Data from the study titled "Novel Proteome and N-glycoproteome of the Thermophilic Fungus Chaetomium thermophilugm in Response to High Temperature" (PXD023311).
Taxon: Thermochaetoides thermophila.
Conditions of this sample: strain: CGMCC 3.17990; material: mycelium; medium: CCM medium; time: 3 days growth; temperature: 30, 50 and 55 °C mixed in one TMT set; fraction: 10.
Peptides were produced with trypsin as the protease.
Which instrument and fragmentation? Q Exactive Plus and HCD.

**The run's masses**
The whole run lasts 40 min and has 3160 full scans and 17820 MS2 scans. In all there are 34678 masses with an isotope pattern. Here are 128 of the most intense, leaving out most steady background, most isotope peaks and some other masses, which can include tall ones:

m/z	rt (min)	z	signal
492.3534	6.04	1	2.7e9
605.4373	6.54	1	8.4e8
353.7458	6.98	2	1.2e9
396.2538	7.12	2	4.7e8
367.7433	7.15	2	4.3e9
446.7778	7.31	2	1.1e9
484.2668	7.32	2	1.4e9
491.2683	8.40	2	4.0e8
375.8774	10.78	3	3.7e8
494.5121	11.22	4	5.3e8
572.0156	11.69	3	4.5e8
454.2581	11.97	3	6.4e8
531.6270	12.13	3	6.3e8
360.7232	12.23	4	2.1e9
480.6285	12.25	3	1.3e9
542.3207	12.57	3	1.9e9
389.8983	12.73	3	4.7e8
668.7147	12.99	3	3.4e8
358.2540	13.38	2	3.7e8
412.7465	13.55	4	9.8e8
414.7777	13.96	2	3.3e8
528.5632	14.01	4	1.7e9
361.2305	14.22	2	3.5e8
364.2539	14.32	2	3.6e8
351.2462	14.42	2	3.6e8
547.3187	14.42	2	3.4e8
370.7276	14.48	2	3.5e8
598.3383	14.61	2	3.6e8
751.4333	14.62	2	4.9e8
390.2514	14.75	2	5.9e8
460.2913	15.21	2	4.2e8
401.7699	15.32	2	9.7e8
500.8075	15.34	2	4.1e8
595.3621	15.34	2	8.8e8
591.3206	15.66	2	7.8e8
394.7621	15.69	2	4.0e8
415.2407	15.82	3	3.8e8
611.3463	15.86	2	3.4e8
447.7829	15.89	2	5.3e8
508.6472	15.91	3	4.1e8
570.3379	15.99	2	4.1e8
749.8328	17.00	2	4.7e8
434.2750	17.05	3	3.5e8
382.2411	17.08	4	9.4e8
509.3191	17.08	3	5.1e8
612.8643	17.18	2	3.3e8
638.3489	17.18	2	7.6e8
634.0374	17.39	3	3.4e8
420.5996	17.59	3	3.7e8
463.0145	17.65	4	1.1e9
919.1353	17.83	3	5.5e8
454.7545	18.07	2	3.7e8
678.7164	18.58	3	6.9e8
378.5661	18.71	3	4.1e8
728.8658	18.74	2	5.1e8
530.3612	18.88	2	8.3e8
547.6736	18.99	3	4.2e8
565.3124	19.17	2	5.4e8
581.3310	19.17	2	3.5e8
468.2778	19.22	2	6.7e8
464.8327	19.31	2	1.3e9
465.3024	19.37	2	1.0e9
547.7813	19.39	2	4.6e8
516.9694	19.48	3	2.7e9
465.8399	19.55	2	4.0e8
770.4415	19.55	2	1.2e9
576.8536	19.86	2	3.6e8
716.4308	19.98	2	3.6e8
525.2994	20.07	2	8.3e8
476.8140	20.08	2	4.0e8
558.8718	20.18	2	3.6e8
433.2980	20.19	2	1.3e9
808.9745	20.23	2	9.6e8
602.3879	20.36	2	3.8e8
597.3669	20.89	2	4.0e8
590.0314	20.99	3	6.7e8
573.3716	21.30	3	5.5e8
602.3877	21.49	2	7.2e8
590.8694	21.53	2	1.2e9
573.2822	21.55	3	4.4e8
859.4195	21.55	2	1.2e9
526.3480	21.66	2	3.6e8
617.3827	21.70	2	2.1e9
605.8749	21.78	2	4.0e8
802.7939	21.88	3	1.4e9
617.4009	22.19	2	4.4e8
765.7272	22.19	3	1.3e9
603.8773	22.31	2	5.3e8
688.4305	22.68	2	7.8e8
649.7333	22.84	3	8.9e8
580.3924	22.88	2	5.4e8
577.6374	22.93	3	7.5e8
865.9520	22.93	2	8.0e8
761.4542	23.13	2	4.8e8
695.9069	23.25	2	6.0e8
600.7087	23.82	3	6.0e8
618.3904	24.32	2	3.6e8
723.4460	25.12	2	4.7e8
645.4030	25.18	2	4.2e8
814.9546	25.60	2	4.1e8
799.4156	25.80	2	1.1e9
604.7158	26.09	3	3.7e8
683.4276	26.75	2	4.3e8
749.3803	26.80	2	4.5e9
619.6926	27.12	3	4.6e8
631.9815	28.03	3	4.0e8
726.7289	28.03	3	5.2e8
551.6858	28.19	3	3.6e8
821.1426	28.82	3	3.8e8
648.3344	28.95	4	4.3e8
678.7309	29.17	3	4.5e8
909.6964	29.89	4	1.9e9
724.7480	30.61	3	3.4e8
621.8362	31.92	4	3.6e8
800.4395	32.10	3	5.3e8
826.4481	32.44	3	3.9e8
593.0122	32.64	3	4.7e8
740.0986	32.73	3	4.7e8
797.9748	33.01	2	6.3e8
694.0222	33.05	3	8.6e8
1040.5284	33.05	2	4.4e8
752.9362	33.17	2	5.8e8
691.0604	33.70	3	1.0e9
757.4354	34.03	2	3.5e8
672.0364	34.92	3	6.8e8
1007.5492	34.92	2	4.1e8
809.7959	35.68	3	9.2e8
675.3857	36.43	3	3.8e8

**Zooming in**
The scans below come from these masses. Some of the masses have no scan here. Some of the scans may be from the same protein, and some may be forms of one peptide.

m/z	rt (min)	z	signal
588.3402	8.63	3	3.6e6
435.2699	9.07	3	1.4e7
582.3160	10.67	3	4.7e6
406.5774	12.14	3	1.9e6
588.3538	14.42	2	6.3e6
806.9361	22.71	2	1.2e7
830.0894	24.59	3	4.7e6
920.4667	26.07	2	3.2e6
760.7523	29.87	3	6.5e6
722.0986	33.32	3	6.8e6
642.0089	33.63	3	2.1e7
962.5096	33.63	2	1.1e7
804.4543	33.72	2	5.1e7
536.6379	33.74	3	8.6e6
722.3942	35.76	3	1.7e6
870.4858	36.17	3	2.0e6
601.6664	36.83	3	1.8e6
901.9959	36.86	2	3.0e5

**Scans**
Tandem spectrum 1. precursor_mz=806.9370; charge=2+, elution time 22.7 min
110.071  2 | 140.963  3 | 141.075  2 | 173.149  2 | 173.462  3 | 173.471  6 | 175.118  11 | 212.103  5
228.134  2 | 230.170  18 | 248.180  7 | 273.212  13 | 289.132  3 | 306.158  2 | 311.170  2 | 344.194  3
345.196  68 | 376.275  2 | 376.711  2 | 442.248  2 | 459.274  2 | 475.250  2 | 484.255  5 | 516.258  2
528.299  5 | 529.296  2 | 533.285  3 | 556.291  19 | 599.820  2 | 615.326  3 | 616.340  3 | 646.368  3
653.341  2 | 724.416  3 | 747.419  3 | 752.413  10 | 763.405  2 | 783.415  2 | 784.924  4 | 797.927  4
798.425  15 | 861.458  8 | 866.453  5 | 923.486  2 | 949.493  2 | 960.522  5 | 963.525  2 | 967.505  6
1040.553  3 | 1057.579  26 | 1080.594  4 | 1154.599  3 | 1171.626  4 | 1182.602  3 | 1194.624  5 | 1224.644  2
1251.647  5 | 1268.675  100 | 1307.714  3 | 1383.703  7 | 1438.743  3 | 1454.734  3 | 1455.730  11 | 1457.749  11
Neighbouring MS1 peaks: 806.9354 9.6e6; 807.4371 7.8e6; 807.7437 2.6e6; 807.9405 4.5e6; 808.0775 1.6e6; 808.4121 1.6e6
Annotated peaks: 175.118 is y1; 212.103 is internal PN; 228.134 is internal IN; 230.170 is cleaved tag; 289.132 is y2-NH3; 306.158 is y2; 311.170 is internal NPV; 345.196 is b1; 442.248 is b2; 516.258 is y4-NH3; 528.299 is a3; 529.296 is y9++; 533.285 is y4; 556.291 is b3; 646.368 is y5; 653.341 is b4; 724.416 is a5; 747.419 is y6; 752.413 is b5; 797.927 is precursor-H2O++; 798.425 is precursor-NH3++; 861.458 is y7; 866.453 is b6; 949.493 is b7-H2O; 960.522 is y8; 967.505 is b7; 1040.553 is y9-NH3; 1057.579 is y9; 1080.594 is b8; 1154.599 is y10-NH3; 1171.626 is y10; 1194.624 is b9; 1251.647 is y11-NH3; 1268.675 is y11; 1307.714 is b10; 1438.743 is b11
Candidate: [TMT6plex]-DPNPVNTINIMR
How sure: 0.99
Alternatives: nothing close
From: Presequence protease, mitochondrial (CTHT_0066280, G0SGG8, Chaetomium thermophilum)

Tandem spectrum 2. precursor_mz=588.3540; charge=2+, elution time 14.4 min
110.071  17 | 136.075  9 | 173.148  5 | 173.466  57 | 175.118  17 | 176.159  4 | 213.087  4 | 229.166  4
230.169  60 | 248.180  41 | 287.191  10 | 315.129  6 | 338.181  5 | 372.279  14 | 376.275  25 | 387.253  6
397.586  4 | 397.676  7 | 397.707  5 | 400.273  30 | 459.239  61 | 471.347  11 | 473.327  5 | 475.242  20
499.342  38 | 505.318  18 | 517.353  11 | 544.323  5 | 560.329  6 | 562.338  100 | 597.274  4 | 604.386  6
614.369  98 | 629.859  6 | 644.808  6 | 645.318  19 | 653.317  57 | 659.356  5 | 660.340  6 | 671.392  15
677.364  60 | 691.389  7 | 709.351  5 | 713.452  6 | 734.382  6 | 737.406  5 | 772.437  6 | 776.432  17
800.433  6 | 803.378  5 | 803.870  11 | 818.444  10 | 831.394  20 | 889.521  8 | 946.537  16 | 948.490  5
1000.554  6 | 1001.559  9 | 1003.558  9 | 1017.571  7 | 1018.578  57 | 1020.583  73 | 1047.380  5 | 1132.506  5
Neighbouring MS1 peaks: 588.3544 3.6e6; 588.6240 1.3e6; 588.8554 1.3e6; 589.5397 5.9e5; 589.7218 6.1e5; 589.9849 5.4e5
Annotated peaks: 230.169 is cleaved tag; 287.191 is b1; 372.279 is a2; 376.275 is y1; 400.273 is b2; 471.347 is a3; 499.342 is b3; 505.318 is y2; 544.323 is y3-H2O; 562.338 is y3; 614.369 is b4; 659.356 is y4-H2O; 660.340 is y4-NH3; 671.392 is b5; 677.364 is y4; 772.437 is a6; 776.432 is y5; 800.433 is b6; 889.521 is y6
Candidate: [TMT6plex]-GLVN[Deamidated]GEK[TMT6plex]
How sure: 0.99
Alternatives: nothing close
From: Putative vacuolar protein sorting-associated protein (CTHT_0023300, G0S4R9, Chaetomium thermophilum)

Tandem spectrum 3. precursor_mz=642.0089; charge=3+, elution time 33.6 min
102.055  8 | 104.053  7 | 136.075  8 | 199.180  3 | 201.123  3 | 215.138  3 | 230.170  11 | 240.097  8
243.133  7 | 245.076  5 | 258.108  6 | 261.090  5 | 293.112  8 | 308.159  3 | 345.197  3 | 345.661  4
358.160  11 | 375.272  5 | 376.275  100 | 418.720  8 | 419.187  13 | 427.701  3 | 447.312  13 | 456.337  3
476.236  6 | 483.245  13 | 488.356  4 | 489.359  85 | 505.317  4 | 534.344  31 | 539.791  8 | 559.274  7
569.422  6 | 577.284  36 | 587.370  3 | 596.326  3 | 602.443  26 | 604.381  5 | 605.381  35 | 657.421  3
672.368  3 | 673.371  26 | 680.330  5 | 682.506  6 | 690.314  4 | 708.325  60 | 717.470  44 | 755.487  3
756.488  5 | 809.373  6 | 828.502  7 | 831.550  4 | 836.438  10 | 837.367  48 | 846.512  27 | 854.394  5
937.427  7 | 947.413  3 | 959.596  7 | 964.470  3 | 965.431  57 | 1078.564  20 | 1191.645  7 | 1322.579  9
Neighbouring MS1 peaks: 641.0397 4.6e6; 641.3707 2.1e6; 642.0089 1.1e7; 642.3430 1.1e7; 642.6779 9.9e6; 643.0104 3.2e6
Annotated peaks: 102.055 is E immonium; 104.053 is M immonium; 215.138 is internal LE-CO; 230.170 is cleaved tag; 240.097 is internal EQ-H2O; 243.133 is internal LE; 245.076 is internal ED; 258.108 is internal EQ; 261.090 is internal ME; 345.197 is b1; 358.160 is internal LED; 376.275 is y1; 476.236 is b2; 489.359 is y2; 559.274 is b3-H2O; 577.284 is b3; 602.443 is y3; 680.330 is a4; 690.314 is b4-H2O; 708.325 is b4; 717.470 is y4; 809.373 is a5; 828.502 is y5-H2O; 837.367 is b5; 846.512 is y5; 937.427 is a6; 947.413 is b6-H2O; 959.596 is y6; 965.431 is b6; 1322.579 is b9
Candidate: [TMT6plex]-DMTMEQLEDLIK[TMT6plex]
How sure: 0.99
Alternatives: nothing close
From: Presequence protease, mitochondrial (CTHT_0066280, G0SGG8, Chaetomium thermophilum)

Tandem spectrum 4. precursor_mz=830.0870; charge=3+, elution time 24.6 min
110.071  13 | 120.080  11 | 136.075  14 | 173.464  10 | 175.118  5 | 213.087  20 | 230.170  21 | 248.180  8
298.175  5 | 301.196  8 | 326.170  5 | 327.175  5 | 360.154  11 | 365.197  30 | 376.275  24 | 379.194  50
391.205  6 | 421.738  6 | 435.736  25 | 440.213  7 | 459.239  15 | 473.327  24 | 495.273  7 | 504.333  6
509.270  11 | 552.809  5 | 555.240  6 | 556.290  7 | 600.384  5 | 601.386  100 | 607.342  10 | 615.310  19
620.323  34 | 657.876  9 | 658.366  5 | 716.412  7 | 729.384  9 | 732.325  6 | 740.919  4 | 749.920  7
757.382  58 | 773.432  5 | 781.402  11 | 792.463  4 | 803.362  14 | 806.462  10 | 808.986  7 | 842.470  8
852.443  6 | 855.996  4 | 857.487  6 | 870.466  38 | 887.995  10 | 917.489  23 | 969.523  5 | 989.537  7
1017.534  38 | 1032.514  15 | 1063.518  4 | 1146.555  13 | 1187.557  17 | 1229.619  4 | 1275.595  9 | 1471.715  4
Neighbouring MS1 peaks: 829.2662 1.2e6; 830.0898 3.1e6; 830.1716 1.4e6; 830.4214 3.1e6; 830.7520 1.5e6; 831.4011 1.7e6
Annotated peaks: 110.071 is H immonium; 120.080 is F immonium; 213.087 is internal PD; 230.170 is cleaved tag; 301.196 is y3++; 326.170 is internal PDI; 360.154 is internal FPD; 376.275 is y1; 379.194 is b4++; 435.736 is b5++; 440.213 is internal PDIN; 495.273 is internal HIFP; 504.333 is y2; 509.270 is b6++; 555.240 is internal PDINN[Deamidated]; 601.386 is y3; 615.310 is b8++; 620.323 is b3; 716.412 is y4; 729.384 is a4; 757.382 is b4; 773.432 is y5; 842.470 is a5; 870.466 is b5; 917.489 is y7; 989.537 is a6; 1017.534 is b6; 1032.514 is y8; 1146.555 is y9; 1229.619 is b8; 1471.715 is y12
Candidate: [TMT6plex]-FQDHIFPDINN[Deamidated]SGGDPQK[TMT6plex]
How sure: 0.95
Alternatives: nothing close
From: Presequence protease, mitochondrial (CTHT_0066280, G0SGG8, Chaetomium thermophilum)

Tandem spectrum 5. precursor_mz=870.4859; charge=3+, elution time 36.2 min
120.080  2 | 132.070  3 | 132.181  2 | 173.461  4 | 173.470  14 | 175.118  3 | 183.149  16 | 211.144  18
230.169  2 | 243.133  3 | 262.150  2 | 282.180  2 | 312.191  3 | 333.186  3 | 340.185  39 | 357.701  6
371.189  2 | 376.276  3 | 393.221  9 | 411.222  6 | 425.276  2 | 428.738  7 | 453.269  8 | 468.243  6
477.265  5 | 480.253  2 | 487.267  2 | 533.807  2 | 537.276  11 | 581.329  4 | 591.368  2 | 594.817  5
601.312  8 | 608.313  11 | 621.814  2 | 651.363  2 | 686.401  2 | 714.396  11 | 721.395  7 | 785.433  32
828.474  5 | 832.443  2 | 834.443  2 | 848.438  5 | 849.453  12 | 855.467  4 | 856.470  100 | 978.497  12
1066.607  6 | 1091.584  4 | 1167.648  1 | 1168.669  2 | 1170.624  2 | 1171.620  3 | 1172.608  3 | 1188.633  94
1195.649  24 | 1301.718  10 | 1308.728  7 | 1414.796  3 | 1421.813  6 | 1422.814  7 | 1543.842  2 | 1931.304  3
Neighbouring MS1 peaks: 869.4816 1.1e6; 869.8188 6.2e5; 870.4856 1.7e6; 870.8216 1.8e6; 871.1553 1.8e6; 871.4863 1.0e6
Annotated peaks: 120.080 is F immonium; 175.118 is y1; 183.149 is internal PL-CO; 211.144 is internal PL; 230.169 is cleaved tag; 243.133 is internal LE; 262.150 is y2; 282.180 is internal APL; 333.186 is y3; 340.185 is internal PLE; 371.189 is internal LEQ; 411.222 is internal APLE; 453.269 is internal PLEI; 468.243 is internal PLEQ; 480.253 is y4; 487.267 is b2; 537.276 is y5; 581.329 is internal PLEQI; 594.817 is y11++; 601.312 is b3; 608.313 is y6; 651.363 is y12++; 686.401 is a4; 714.396 is b4; 721.395 is y7; 785.433 is b5; 828.474 is a6; 849.453 is y8; 856.470 is b6; 978.497 is y9; 1066.607 is b8; 1091.584 is y10; 1167.648 is a9; 1170.624 is y11-H2O; 1188.633 is y11; 1195.649 is b9; 1301.718 is y12; 1308.728 is b10; 1414.796 is y13; 1421.813 is b11; 1422.814 is b11 M+1; 1543.842 is y14
Candidate: [TMT6plex]-EQNLAAPLEILPLEQIAGFASR
How sure: 0.99
Alternatives: nothing close
From: ABM domain-containing protein (CTHT_0020870, G0S3F9, Chaetomium thermophilum)

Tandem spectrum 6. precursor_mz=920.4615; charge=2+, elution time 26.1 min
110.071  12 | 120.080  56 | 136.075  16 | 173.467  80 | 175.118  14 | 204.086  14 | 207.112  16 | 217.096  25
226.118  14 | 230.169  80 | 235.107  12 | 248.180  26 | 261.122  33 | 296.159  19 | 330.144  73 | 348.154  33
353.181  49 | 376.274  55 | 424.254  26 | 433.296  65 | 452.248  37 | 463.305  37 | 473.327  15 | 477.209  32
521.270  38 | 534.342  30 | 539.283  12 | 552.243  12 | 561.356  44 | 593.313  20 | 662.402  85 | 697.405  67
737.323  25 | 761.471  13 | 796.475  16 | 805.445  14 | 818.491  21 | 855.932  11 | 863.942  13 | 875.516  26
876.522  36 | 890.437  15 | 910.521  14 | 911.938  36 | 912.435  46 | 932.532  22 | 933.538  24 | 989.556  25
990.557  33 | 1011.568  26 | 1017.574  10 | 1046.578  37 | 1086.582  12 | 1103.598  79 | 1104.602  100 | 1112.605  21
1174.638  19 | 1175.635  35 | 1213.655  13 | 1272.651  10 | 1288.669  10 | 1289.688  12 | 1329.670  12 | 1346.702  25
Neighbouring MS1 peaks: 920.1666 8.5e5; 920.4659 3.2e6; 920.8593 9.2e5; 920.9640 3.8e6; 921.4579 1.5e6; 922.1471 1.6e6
Annotated peaks: 120.080 is F immonium; 207.112 is internal FS-CO; 217.096 is internal FS-H2O; 230.169 is cleaved tag; 235.107 is internal FS; 261.122 is b2; 330.144 is b3-H2O; 348.154 is b3; 376.274 is y1; 433.296 is y2; 477.209 is b4-H2O; 552.243 is b5; 561.356 is y3; 662.402 is y4; 737.323 is b7; 761.471 is y5; 818.491 is y6; 863.942 is y17++; 875.516 is y7; 932.532 is y8; 933.538 is y8 M+1; 989.556 is y9; 1046.578 is y10; 1103.598 is y11; 1104.602 is y11 M+1; 1174.638 is y12; 1288.669 is y13
Candidate: [Acetyl]-AFSFGNAGGGGGGVTQGK[TMT6plex]
How sure: 0.99
Alternatives: nothing close
From: Nucleoporin NUP159 (NUP159, G0SBS8, Chaetomium thermophilum)

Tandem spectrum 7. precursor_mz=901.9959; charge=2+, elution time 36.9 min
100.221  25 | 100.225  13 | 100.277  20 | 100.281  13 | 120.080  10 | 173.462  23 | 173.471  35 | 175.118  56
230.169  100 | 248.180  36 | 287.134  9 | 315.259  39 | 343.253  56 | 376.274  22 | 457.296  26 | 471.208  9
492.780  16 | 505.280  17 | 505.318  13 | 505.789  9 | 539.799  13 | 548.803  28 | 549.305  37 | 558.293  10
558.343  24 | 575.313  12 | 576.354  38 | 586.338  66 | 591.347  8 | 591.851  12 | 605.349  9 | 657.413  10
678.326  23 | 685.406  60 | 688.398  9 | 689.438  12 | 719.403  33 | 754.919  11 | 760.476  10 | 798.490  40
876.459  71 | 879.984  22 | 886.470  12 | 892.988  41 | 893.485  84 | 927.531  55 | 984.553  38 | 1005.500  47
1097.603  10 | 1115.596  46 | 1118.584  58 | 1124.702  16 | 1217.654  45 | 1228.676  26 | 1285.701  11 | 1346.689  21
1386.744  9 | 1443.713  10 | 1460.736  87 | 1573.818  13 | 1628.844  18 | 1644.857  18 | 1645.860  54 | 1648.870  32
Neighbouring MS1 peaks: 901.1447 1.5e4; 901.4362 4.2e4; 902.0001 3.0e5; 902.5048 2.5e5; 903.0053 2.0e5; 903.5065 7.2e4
Annotated peaks: 175.118 is y1; 230.169 is cleaved tag; 287.134 is y2-NH3; 315.259 is a1; 343.253 is b1; 457.296 is b2; 558.343 is a3; 575.313 is y5; 586.338 is b3; 657.413 is a4; 685.406 is b4; 688.398 is y6; 798.490 is b5; 876.459 is y8; 892.988 is precursor-H2O++; 893.485 is precursor-NH3++; 927.531 is b6; 984.553 is b7; 1005.500 is y9; 1115.596 is b8; 1118.584 is y10; 1217.654 is y11; 1228.676 is b9; 1285.701 is b10; 1346.689 is y12; 1386.744 is b11; 1443.713 is y13-NH3; 1460.736 is y13
Candidate: [TMT6plex]-INEVIEGMIGTLER
How sure: 0.99
Alternatives: nothing close
From: DASH complex subunit DUO1 (DUO1, G0SAN7, Chaetomium thermophilum)

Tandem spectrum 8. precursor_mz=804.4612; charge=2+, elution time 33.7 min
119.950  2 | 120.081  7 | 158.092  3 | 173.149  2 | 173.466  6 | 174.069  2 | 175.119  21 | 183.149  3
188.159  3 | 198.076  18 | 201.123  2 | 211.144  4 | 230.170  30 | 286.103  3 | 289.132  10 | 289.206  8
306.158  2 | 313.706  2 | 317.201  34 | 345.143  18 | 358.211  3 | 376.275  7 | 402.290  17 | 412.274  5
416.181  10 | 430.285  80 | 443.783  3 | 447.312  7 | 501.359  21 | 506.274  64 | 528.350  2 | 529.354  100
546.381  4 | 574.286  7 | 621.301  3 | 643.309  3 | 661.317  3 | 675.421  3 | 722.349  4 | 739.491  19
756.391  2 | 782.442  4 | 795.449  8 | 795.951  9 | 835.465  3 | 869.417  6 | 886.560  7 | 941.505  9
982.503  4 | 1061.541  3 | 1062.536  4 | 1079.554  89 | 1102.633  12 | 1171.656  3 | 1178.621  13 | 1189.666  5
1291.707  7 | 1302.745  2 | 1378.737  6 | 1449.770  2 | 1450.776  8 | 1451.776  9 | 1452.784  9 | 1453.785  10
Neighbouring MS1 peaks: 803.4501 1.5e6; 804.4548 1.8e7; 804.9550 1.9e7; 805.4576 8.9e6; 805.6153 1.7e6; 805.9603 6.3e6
Annotated peaks: 120.081 is F immonium; 158.092 is y1-NH3; 175.119 is y1; 183.149 is internal PL-CO; 201.123 is internal SI; 211.144 is internal PL; 230.170 is cleaved tag; 289.132 is y2-NH3; 289.206 is a1; 306.158 is y2; 317.201 is b1; 358.211 is internal PLF; 402.290 is a2; 412.274 is b2-H2O; 430.285 is b2; 501.359 is a3; 506.274 is y4; 529.354 is b3; 574.286 is internal PLFTD; 621.301 is y5; 661.317 is internal PLFTDS; 722.349 is y6; 739.491 is b5; 795.449 is precursor-H2O++; 795.951 is precursor-H2O++ M+1; 869.417 is y7; 886.560 is b6; 982.503 is y8; 1061.541 is y9-H2O; 1062.536 is y9-NH3; 1079.554 is y9; 1102.633 is b8; 1171.656 is b9-H2O; 1178.621 is y10; 1189.666 is b9; 1291.707 is y11; 1302.745 is b10
Candidate: [TMT6plex]-SLVPLFTDSIMR
How sure: 0.90
Alternatives: nothing close
From: Presequence protease, mitochondrial (CTHT_0066280, G0SGG8, Chaetomium thermophilum)

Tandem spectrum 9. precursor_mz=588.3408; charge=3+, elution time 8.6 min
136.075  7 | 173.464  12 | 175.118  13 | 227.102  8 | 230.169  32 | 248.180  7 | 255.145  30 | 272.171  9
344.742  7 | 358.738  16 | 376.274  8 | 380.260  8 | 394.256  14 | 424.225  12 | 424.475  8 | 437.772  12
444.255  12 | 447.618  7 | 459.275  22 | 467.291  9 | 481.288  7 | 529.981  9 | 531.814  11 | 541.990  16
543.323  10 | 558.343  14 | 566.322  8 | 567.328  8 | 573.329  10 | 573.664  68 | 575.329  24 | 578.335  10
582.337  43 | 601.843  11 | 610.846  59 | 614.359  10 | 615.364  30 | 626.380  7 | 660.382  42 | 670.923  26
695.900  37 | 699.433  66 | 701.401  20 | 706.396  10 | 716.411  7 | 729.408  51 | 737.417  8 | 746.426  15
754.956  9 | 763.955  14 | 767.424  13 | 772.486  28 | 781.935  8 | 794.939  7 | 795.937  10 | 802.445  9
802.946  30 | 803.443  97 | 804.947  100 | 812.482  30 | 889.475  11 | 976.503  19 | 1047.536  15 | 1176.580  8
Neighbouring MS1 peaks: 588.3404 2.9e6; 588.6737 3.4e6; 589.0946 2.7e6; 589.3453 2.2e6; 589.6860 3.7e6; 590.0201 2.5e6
Annotated peaks: 175.118 is y1; 230.169 is cleaved tag; 255.145 is y2-NH3; 272.171 is y2; 358.738 is b2++; 394.256 is b3++; 437.772 is b4++; 444.255 is y4; 481.288 is b5++; 531.814 is b6++; 543.323 is y5; 566.322 is b7-H2O++; 575.329 is b7++; 582.337 is precursor-H2O+++; 601.843 is b8-H2O++; 610.846 is b8++; 614.359 is y6; 660.382 is b9++; 695.900 is b10++; 737.417 is b11-H2O++; 746.426 is b11++; 802.445 is y8; 889.475 is y9; 976.503 is y10; 1047.536 is y11; 1176.580 is y12
Candidate: [TMT6plex]-K[TMT6plex]EASSTSAVATPR
How sure: 0.99
Alternatives: nothing close
From: Vps72/YL1 C-terminal domain-containing protein (CTHT_0032670, G0S590, Chaetomium thermophilum)

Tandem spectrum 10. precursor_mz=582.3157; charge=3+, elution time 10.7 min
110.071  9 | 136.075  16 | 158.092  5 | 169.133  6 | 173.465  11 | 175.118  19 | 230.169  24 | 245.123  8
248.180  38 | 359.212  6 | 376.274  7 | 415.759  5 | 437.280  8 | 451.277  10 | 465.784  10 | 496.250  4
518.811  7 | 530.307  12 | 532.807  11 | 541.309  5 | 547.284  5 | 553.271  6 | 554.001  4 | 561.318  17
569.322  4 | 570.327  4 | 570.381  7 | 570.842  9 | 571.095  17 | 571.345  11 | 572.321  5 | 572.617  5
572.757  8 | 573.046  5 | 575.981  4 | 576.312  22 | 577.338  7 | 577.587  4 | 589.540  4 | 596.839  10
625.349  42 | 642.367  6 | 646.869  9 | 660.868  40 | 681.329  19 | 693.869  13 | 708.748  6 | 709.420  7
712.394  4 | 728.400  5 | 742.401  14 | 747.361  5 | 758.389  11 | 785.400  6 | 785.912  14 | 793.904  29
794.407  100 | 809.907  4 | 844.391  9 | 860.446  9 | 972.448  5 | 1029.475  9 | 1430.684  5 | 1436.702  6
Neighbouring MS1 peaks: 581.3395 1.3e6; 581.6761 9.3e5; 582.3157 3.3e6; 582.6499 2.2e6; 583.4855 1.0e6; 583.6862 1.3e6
Annotated peaks: 136.075 is Y immonium; 158.092 is y1-NH3; 175.118 is y1; 230.169 is cleaved tag; 245.123 is y2-NH3; 359.212 is b1; 415.759 is b4++; 451.277 is b5++; 496.250 is y4; 532.807 is b6++; 553.271 is y5; 561.318 is b7++; 576.312 is precursor-H2O+++; 596.839 is b8++; 625.349 is b9++; 660.868 is b10++; 681.329 is y7; 693.869 is y12++; 742.401 is b11++; 785.912 is b12++; 844.391 is y8; 972.448 is y10; 1029.475 is y11
Candidate: [TMT6plex]-EK[TMT6plex]GGAYGAGAYSR
How sure: 0.99
Alternatives: nothing close
From: Presequence protease, mitochondrial (CTHT_0066280, G0SGG8, Chaetomium thermophilum)

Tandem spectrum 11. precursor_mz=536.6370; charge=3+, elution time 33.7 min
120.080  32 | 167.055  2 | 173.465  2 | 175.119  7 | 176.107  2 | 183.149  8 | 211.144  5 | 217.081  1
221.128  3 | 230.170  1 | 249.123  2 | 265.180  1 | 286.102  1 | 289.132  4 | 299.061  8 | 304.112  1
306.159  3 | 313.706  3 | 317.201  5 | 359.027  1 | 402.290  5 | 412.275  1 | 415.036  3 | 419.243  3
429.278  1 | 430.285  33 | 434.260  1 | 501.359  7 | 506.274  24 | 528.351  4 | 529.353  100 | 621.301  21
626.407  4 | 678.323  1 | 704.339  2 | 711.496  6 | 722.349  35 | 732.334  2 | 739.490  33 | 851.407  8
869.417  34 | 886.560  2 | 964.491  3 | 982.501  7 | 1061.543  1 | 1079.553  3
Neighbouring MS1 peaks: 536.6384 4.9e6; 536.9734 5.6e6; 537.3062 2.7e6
The same neutral mass as scan 8, in a different charge state and at about the same time. The peaks in common include that scan's y1, y2, y4, y5, y6, y7, y8 and y9.
Annotated peaks: 120.080 is F immonium; 175.119 is y1; 183.149 is internal PL-CO; 211.144 is internal PL; 217.081 is internal TD; 221.128 is internal FT-CO; 230.170 is cleaved tag; 249.123 is internal FT; 286.102 is internal TDS-H2O; 289.132 is y2-NH3; 304.112 is internal TDS; 306.159 is y2; 317.201 is b1; 402.290 is a2; 412.275 is b2-H2O; 419.243 is y3; 430.285 is b2; 501.359 is a3; 506.274 is y4; 529.353 is b3; 621.301 is y5; 626.407 is b4; 704.339 is y6-H2O; 711.496 is a5; 722.349 is y6; 739.490 is b5; 851.407 is y7-H2O; 869.417 is y7; 886.560 is b6; 964.491 is y8-H2O; 982.501 is y8; 1061.543 is y9-H2O; 1079.553 is y9
Candidate: [TMT6plex]-SLVPLFTDSIMR
How sure: 0.99
Alternatives: nothing close
From: Presequence protease, mitochondrial (CTHT_0066280, G0SGG8, Chaetomium thermophilum)

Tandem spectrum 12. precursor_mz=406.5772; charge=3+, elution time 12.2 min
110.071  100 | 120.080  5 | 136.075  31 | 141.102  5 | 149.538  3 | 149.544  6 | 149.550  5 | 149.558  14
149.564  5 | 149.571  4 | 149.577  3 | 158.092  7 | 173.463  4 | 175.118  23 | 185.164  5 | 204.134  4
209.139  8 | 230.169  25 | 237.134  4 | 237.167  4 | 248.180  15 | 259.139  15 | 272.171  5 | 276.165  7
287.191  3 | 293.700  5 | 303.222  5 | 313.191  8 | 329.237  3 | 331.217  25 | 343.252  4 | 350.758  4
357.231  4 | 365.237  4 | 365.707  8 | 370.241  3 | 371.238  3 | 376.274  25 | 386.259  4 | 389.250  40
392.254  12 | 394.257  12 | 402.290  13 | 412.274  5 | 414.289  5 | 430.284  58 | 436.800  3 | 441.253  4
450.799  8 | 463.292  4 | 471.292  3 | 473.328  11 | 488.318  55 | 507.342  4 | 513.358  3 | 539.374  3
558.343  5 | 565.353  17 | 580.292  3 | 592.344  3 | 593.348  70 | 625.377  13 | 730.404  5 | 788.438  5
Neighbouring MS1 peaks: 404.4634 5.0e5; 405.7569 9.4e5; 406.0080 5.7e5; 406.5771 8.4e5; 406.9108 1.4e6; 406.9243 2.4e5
Annotated peaks: 110.071 is H immonium; 136.075 is Y immonium; 158.092 is y1-NH3; 175.118 is y1; 209.139 is internal HV-CO; 230.169 is cleaved tag; 237.134 is internal HV; 259.139 is y2-NH3; 276.165 is y2; 303.222 is a1; 313.191 is y5++; 331.217 is b1; 365.707 is b4++; 371.238 is y3-H2O; 389.250 is y3; 402.290 is a2; 412.274 is b2-H2O; 430.284 is b2; 471.292 is y4-NH3; 488.318 is y4; 565.353 is a3; 593.348 is b3; 625.377 is y5; 730.404 is b4; 788.438 is y6
Candidate: [TMT6plex]-TVYHVITR
How sure: 0.99
Alternatives: nothing close
From: Nucleoporin NUP159 (NUP159, G0SBS8, Chaetomium thermophilum)

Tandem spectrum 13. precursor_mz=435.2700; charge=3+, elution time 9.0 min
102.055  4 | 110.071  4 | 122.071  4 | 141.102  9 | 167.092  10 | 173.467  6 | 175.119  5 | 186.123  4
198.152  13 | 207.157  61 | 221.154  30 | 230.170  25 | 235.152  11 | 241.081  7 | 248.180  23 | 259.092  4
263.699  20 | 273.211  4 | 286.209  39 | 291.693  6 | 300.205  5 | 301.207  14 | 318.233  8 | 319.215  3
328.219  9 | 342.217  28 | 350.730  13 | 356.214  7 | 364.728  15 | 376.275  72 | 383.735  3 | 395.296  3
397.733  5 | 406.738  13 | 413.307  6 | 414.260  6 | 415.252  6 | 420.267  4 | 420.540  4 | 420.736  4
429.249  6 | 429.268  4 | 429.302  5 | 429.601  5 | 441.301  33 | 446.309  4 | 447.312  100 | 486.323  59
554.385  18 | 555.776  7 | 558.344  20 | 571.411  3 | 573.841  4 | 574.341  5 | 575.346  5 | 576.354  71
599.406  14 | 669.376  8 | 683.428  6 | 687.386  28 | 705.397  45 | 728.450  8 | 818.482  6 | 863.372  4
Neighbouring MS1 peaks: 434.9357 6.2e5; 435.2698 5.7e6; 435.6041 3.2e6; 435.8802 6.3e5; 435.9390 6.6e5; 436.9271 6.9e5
Annotated peaks: 102.055 is E immonium; 230.170 is cleaved tag; 376.275 is y1; 415.252 is y6-H2O++; 429.268 is precursor-H2O+++; 429.302 is a2; 429.601 is precursor-NH3+++; 447.312 is y2; 558.344 is y3-H2O; 576.354 is y3; 728.450 is b5
Candidate: [TMT6plex]-LNAVTEAK[TMT6plex]
How sure: 0.35
Alternatives: nothing close
From: B30.2/SPRY domain-containing protein (CTHT_0046890, G0S9R6, Chaetomium thermophilum), if the peptide is right

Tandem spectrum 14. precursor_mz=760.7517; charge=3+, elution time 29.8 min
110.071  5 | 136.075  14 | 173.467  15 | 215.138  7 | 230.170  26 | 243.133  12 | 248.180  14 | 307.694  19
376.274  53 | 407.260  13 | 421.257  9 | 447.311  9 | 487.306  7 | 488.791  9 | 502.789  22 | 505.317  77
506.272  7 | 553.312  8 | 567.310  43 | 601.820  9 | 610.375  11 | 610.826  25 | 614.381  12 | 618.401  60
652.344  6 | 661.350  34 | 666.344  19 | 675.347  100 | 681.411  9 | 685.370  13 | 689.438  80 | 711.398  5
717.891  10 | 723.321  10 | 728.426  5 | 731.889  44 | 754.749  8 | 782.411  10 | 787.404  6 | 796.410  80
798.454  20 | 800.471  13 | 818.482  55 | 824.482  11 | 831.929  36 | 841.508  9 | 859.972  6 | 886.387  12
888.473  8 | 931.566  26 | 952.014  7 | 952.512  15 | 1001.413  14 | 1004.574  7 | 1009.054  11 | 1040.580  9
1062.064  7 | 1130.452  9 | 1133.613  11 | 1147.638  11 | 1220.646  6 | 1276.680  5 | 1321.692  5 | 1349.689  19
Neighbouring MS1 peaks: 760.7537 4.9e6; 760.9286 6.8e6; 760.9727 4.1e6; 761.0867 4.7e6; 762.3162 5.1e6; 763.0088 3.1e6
Annotated peaks: 136.075 is Y immonium; 215.138 is internal EL-CO; 230.170 is cleaved tag; 243.133 is internal EL; 307.694 is b3++; 376.274 is y1; 421.257 is b5++; 487.306 is y2-H2O; 502.789 is b6++; 505.317 is y2; 567.310 is b7++; 601.820 is b8-H2O++; 610.826 is b8++; 614.381 is b3; 618.401 is y3; 666.344 is b9-H2O++; 675.347 is b9++; 689.438 is y4; 711.398 is b4-NH3; 728.426 is b4; 731.889 is b10++; 754.749 is precursor-H2O+++; 787.404 is b11-H2O++; 796.410 is b11++; 800.471 is y5-H2O; 818.482 is y5; 824.482 is b5-NH3; 831.929 is b12++; 841.508 is b5; 888.473 is b13++; 931.566 is y6; 1004.574 is b6; 1133.613 is b7; 1147.638 is y8; 1220.646 is b8; 1276.680 is y9; 1321.692 is a9; 1349.689 is b9
Candidate: [TMT6plex]-RLDNLYESELEALEK[TMT6plex]
How sure: 0.99
Alternatives: nothing close
From: BRO1 domain-containing protein (CTHT_0020270, G0S3A2, Chaetomium thermophilum)

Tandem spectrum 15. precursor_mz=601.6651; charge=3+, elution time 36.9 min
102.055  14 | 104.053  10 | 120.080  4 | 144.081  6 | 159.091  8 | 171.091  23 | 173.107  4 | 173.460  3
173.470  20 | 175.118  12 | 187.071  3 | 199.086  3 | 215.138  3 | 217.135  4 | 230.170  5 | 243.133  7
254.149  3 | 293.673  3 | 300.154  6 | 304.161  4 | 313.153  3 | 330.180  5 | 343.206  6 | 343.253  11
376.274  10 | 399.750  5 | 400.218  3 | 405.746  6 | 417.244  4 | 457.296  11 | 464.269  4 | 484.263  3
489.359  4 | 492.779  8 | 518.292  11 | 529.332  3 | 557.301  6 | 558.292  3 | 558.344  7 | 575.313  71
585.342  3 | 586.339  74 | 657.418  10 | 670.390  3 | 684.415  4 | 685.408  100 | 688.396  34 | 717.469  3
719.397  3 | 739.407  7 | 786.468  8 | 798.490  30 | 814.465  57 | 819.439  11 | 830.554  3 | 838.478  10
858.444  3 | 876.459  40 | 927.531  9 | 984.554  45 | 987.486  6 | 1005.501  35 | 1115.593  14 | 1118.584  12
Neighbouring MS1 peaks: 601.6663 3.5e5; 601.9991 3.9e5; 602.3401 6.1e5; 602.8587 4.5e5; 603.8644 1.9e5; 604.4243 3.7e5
The same neutral mass as scan 7, in a different charge state and at about the same time. Recurring here: scan 7's b7, b8, y1, y5, y6, y8, y9 and y10.
Annotated peaks: 102.055 is E immonium; 104.053 is M immonium; 175.118 is y1; 187.071 is internal EG; 215.138 is internal TL; 230.170 is cleaved tag; 243.133 is internal IE; 300.154 is internal IEG; 304.161 is y2; 343.253 is b1; 400.218 is y3-NH3; 417.244 is y3; 457.296 is b2; 518.292 is y4; 557.301 is y5-H2O; 558.292 is y5-NH3; 558.344 is a3; 575.313 is y5; 586.339 is b3; 670.390 is y6-H2O; 685.408 is b4; 688.396 is y6; 798.490 is b5; 819.439 is y7; 858.444 is y8-H2O; 876.459 is y8; 927.531 is b6; 984.554 is b7; 987.486 is y9-H2O; 1005.501 is y9; 1115.593 is b8; 1118.584 is y10
Candidate: [TMT6plex]-INEVIEGMIGTLER
How sure: 0.99
Alternatives: nothing close
From: DASH complex subunit DUO1 (DUO1, G0SAN7, Chaetomium thermophilum)

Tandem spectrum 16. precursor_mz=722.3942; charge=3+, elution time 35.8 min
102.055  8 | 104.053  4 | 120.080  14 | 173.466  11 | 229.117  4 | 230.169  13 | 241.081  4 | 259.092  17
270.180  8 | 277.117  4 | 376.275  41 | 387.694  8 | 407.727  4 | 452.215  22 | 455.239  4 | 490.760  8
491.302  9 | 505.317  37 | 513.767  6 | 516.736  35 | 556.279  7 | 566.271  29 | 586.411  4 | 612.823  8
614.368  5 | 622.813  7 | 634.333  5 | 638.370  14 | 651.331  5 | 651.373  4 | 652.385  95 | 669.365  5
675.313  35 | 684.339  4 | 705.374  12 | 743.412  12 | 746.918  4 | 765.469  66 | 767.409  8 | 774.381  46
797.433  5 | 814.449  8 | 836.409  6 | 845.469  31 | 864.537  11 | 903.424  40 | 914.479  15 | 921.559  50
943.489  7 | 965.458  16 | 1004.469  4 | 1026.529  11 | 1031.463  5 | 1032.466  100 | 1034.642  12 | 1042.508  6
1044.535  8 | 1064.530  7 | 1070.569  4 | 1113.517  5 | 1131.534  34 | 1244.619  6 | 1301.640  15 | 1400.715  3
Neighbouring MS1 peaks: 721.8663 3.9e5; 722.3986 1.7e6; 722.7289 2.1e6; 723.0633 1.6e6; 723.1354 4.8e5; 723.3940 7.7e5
Annotated peaks: 102.055 is E immonium; 120.080 is F immonium; 229.117 is internal VE; 230.169 is cleaved tag; 241.081 is internal EE-H2O; 259.092 is internal EE; 270.180 is internal VLG; 277.117 is internal FE; 376.275 is y1; 505.317 is y2; 652.385 is y3; 675.313 is b5; 765.469 is y4; 774.381 is b6; 864.537 is y5; 903.424 is b7; 921.559 is y6; 1004.469 is a8; 1032.466 is b8; 1034.642 is y7; 1113.517 is b9-H2O; 1131.534 is b9; 1244.619 is b10; 1301.640 is b11; 1400.715 is b12
Candidate: [TMT6plex]-GESGDVEEVLGVIFEK[TMT6plex]
How sure: 0.99
Alternatives: nothing close
From: Mitochondrial GTPase mss1-like protein (CTHT_0061680, G0SFD7, Chaetomium thermophilum)

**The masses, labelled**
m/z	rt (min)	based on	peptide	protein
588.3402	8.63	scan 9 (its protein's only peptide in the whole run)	[TMT6plex]-K[TMT6plex]EASSTSAVATPR	Vps72/YL1 C-terminal domain-containing protein (G0S590) (rests on one peptide)
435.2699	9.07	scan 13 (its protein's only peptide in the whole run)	[TMT6plex]-LNAVTEAK[TMT6plex] (only a guess)	B30.2/SPRY domain-containing protein (G0S9R6), if the peptide is right (rests on one peptide)
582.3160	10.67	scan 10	[TMT6plex]-EK[TMT6plex]GGAYGAGAYSR	Presequence protease, mitochondrial (G0SGG8)
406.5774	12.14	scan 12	[TMT6plex]-TVYHVITR	NUP159
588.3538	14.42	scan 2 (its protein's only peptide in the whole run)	[TMT6plex]-GLVN[Deamidated]GEK[TMT6plex]	Putative vacuolar protein sorting-associated protein (G0S4R9) (rests on one peptide)
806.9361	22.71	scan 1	[TMT6plex]-DPNPVNTINIMR	Presequence protease, mitochondrial (G0SGG8)
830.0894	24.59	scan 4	[TMT6plex]-FQDHIFPDINN[Deamidated]SGGDPQK[TMT6plex]	Presequence protease, mitochondrial (G0SGG8)
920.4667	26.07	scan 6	[Acetyl]-AFSFGNAGGGGGGVTQGK[TMT6plex]	NUP159
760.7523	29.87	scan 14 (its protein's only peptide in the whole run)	[TMT6plex]-RLDNLYESELEALEK[TMT6plex]	BRO1 domain-containing protein (G0S3A2) (rests on one peptide)
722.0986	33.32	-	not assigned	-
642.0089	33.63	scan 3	[TMT6plex]-DMTMEQLEDLIK[TMT6plex]	Presequence protease, mitochondrial (G0SGG8)
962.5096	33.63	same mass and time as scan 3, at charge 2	[TMT6plex]-DMTMEQLEDLIK[TMT6plex]	Presequence protease, mitochondrial (G0SGG8)
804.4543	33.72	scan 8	[TMT6plex]-SLVPLFTDSIMR	Presequence protease, mitochondrial (G0SGG8)
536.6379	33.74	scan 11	[TMT6plex]-SLVPLFTDSIMR	Presequence protease, mitochondrial (G0SGG8)
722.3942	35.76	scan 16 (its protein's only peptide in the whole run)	[TMT6plex]-GESGDVEEVLGVIFEK[TMT6plex]	Mitochondrial GTPase mss1-like protein (G0SFD7) (rests on one peptide)
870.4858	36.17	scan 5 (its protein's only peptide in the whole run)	[TMT6plex]-EQNLAAPLEILPLEQIAGFASR	ABM domain-containing protein (G0S3F9) (rests on one peptide)
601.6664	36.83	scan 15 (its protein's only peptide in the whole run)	[TMT6plex]-INEVIEGMIGTLER	DUO1 (rests on one peptide)
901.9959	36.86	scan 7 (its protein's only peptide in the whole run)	[TMT6plex]-INEVIEGMIGTLER	DUO1 (rests on one peptide)

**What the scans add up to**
- Scans 1, 3, 4, 8, 10 and 11: 5 peptides of Presequence protease, mitochondrial (CTHT_0066280, G0SGG8, Chaetomium thermophilum). These scans cover residues 210-227, 603-614, 619-630, 865-877 and 890-901 of its 1011 residues.
- Scans 6 and 12: 2 peptides of Nucleoporin NUP159 (NUP159, G0SBS8, Chaetomium thermophilum). These scans cover residues 2-19 and 278-285 of its 1481 residues.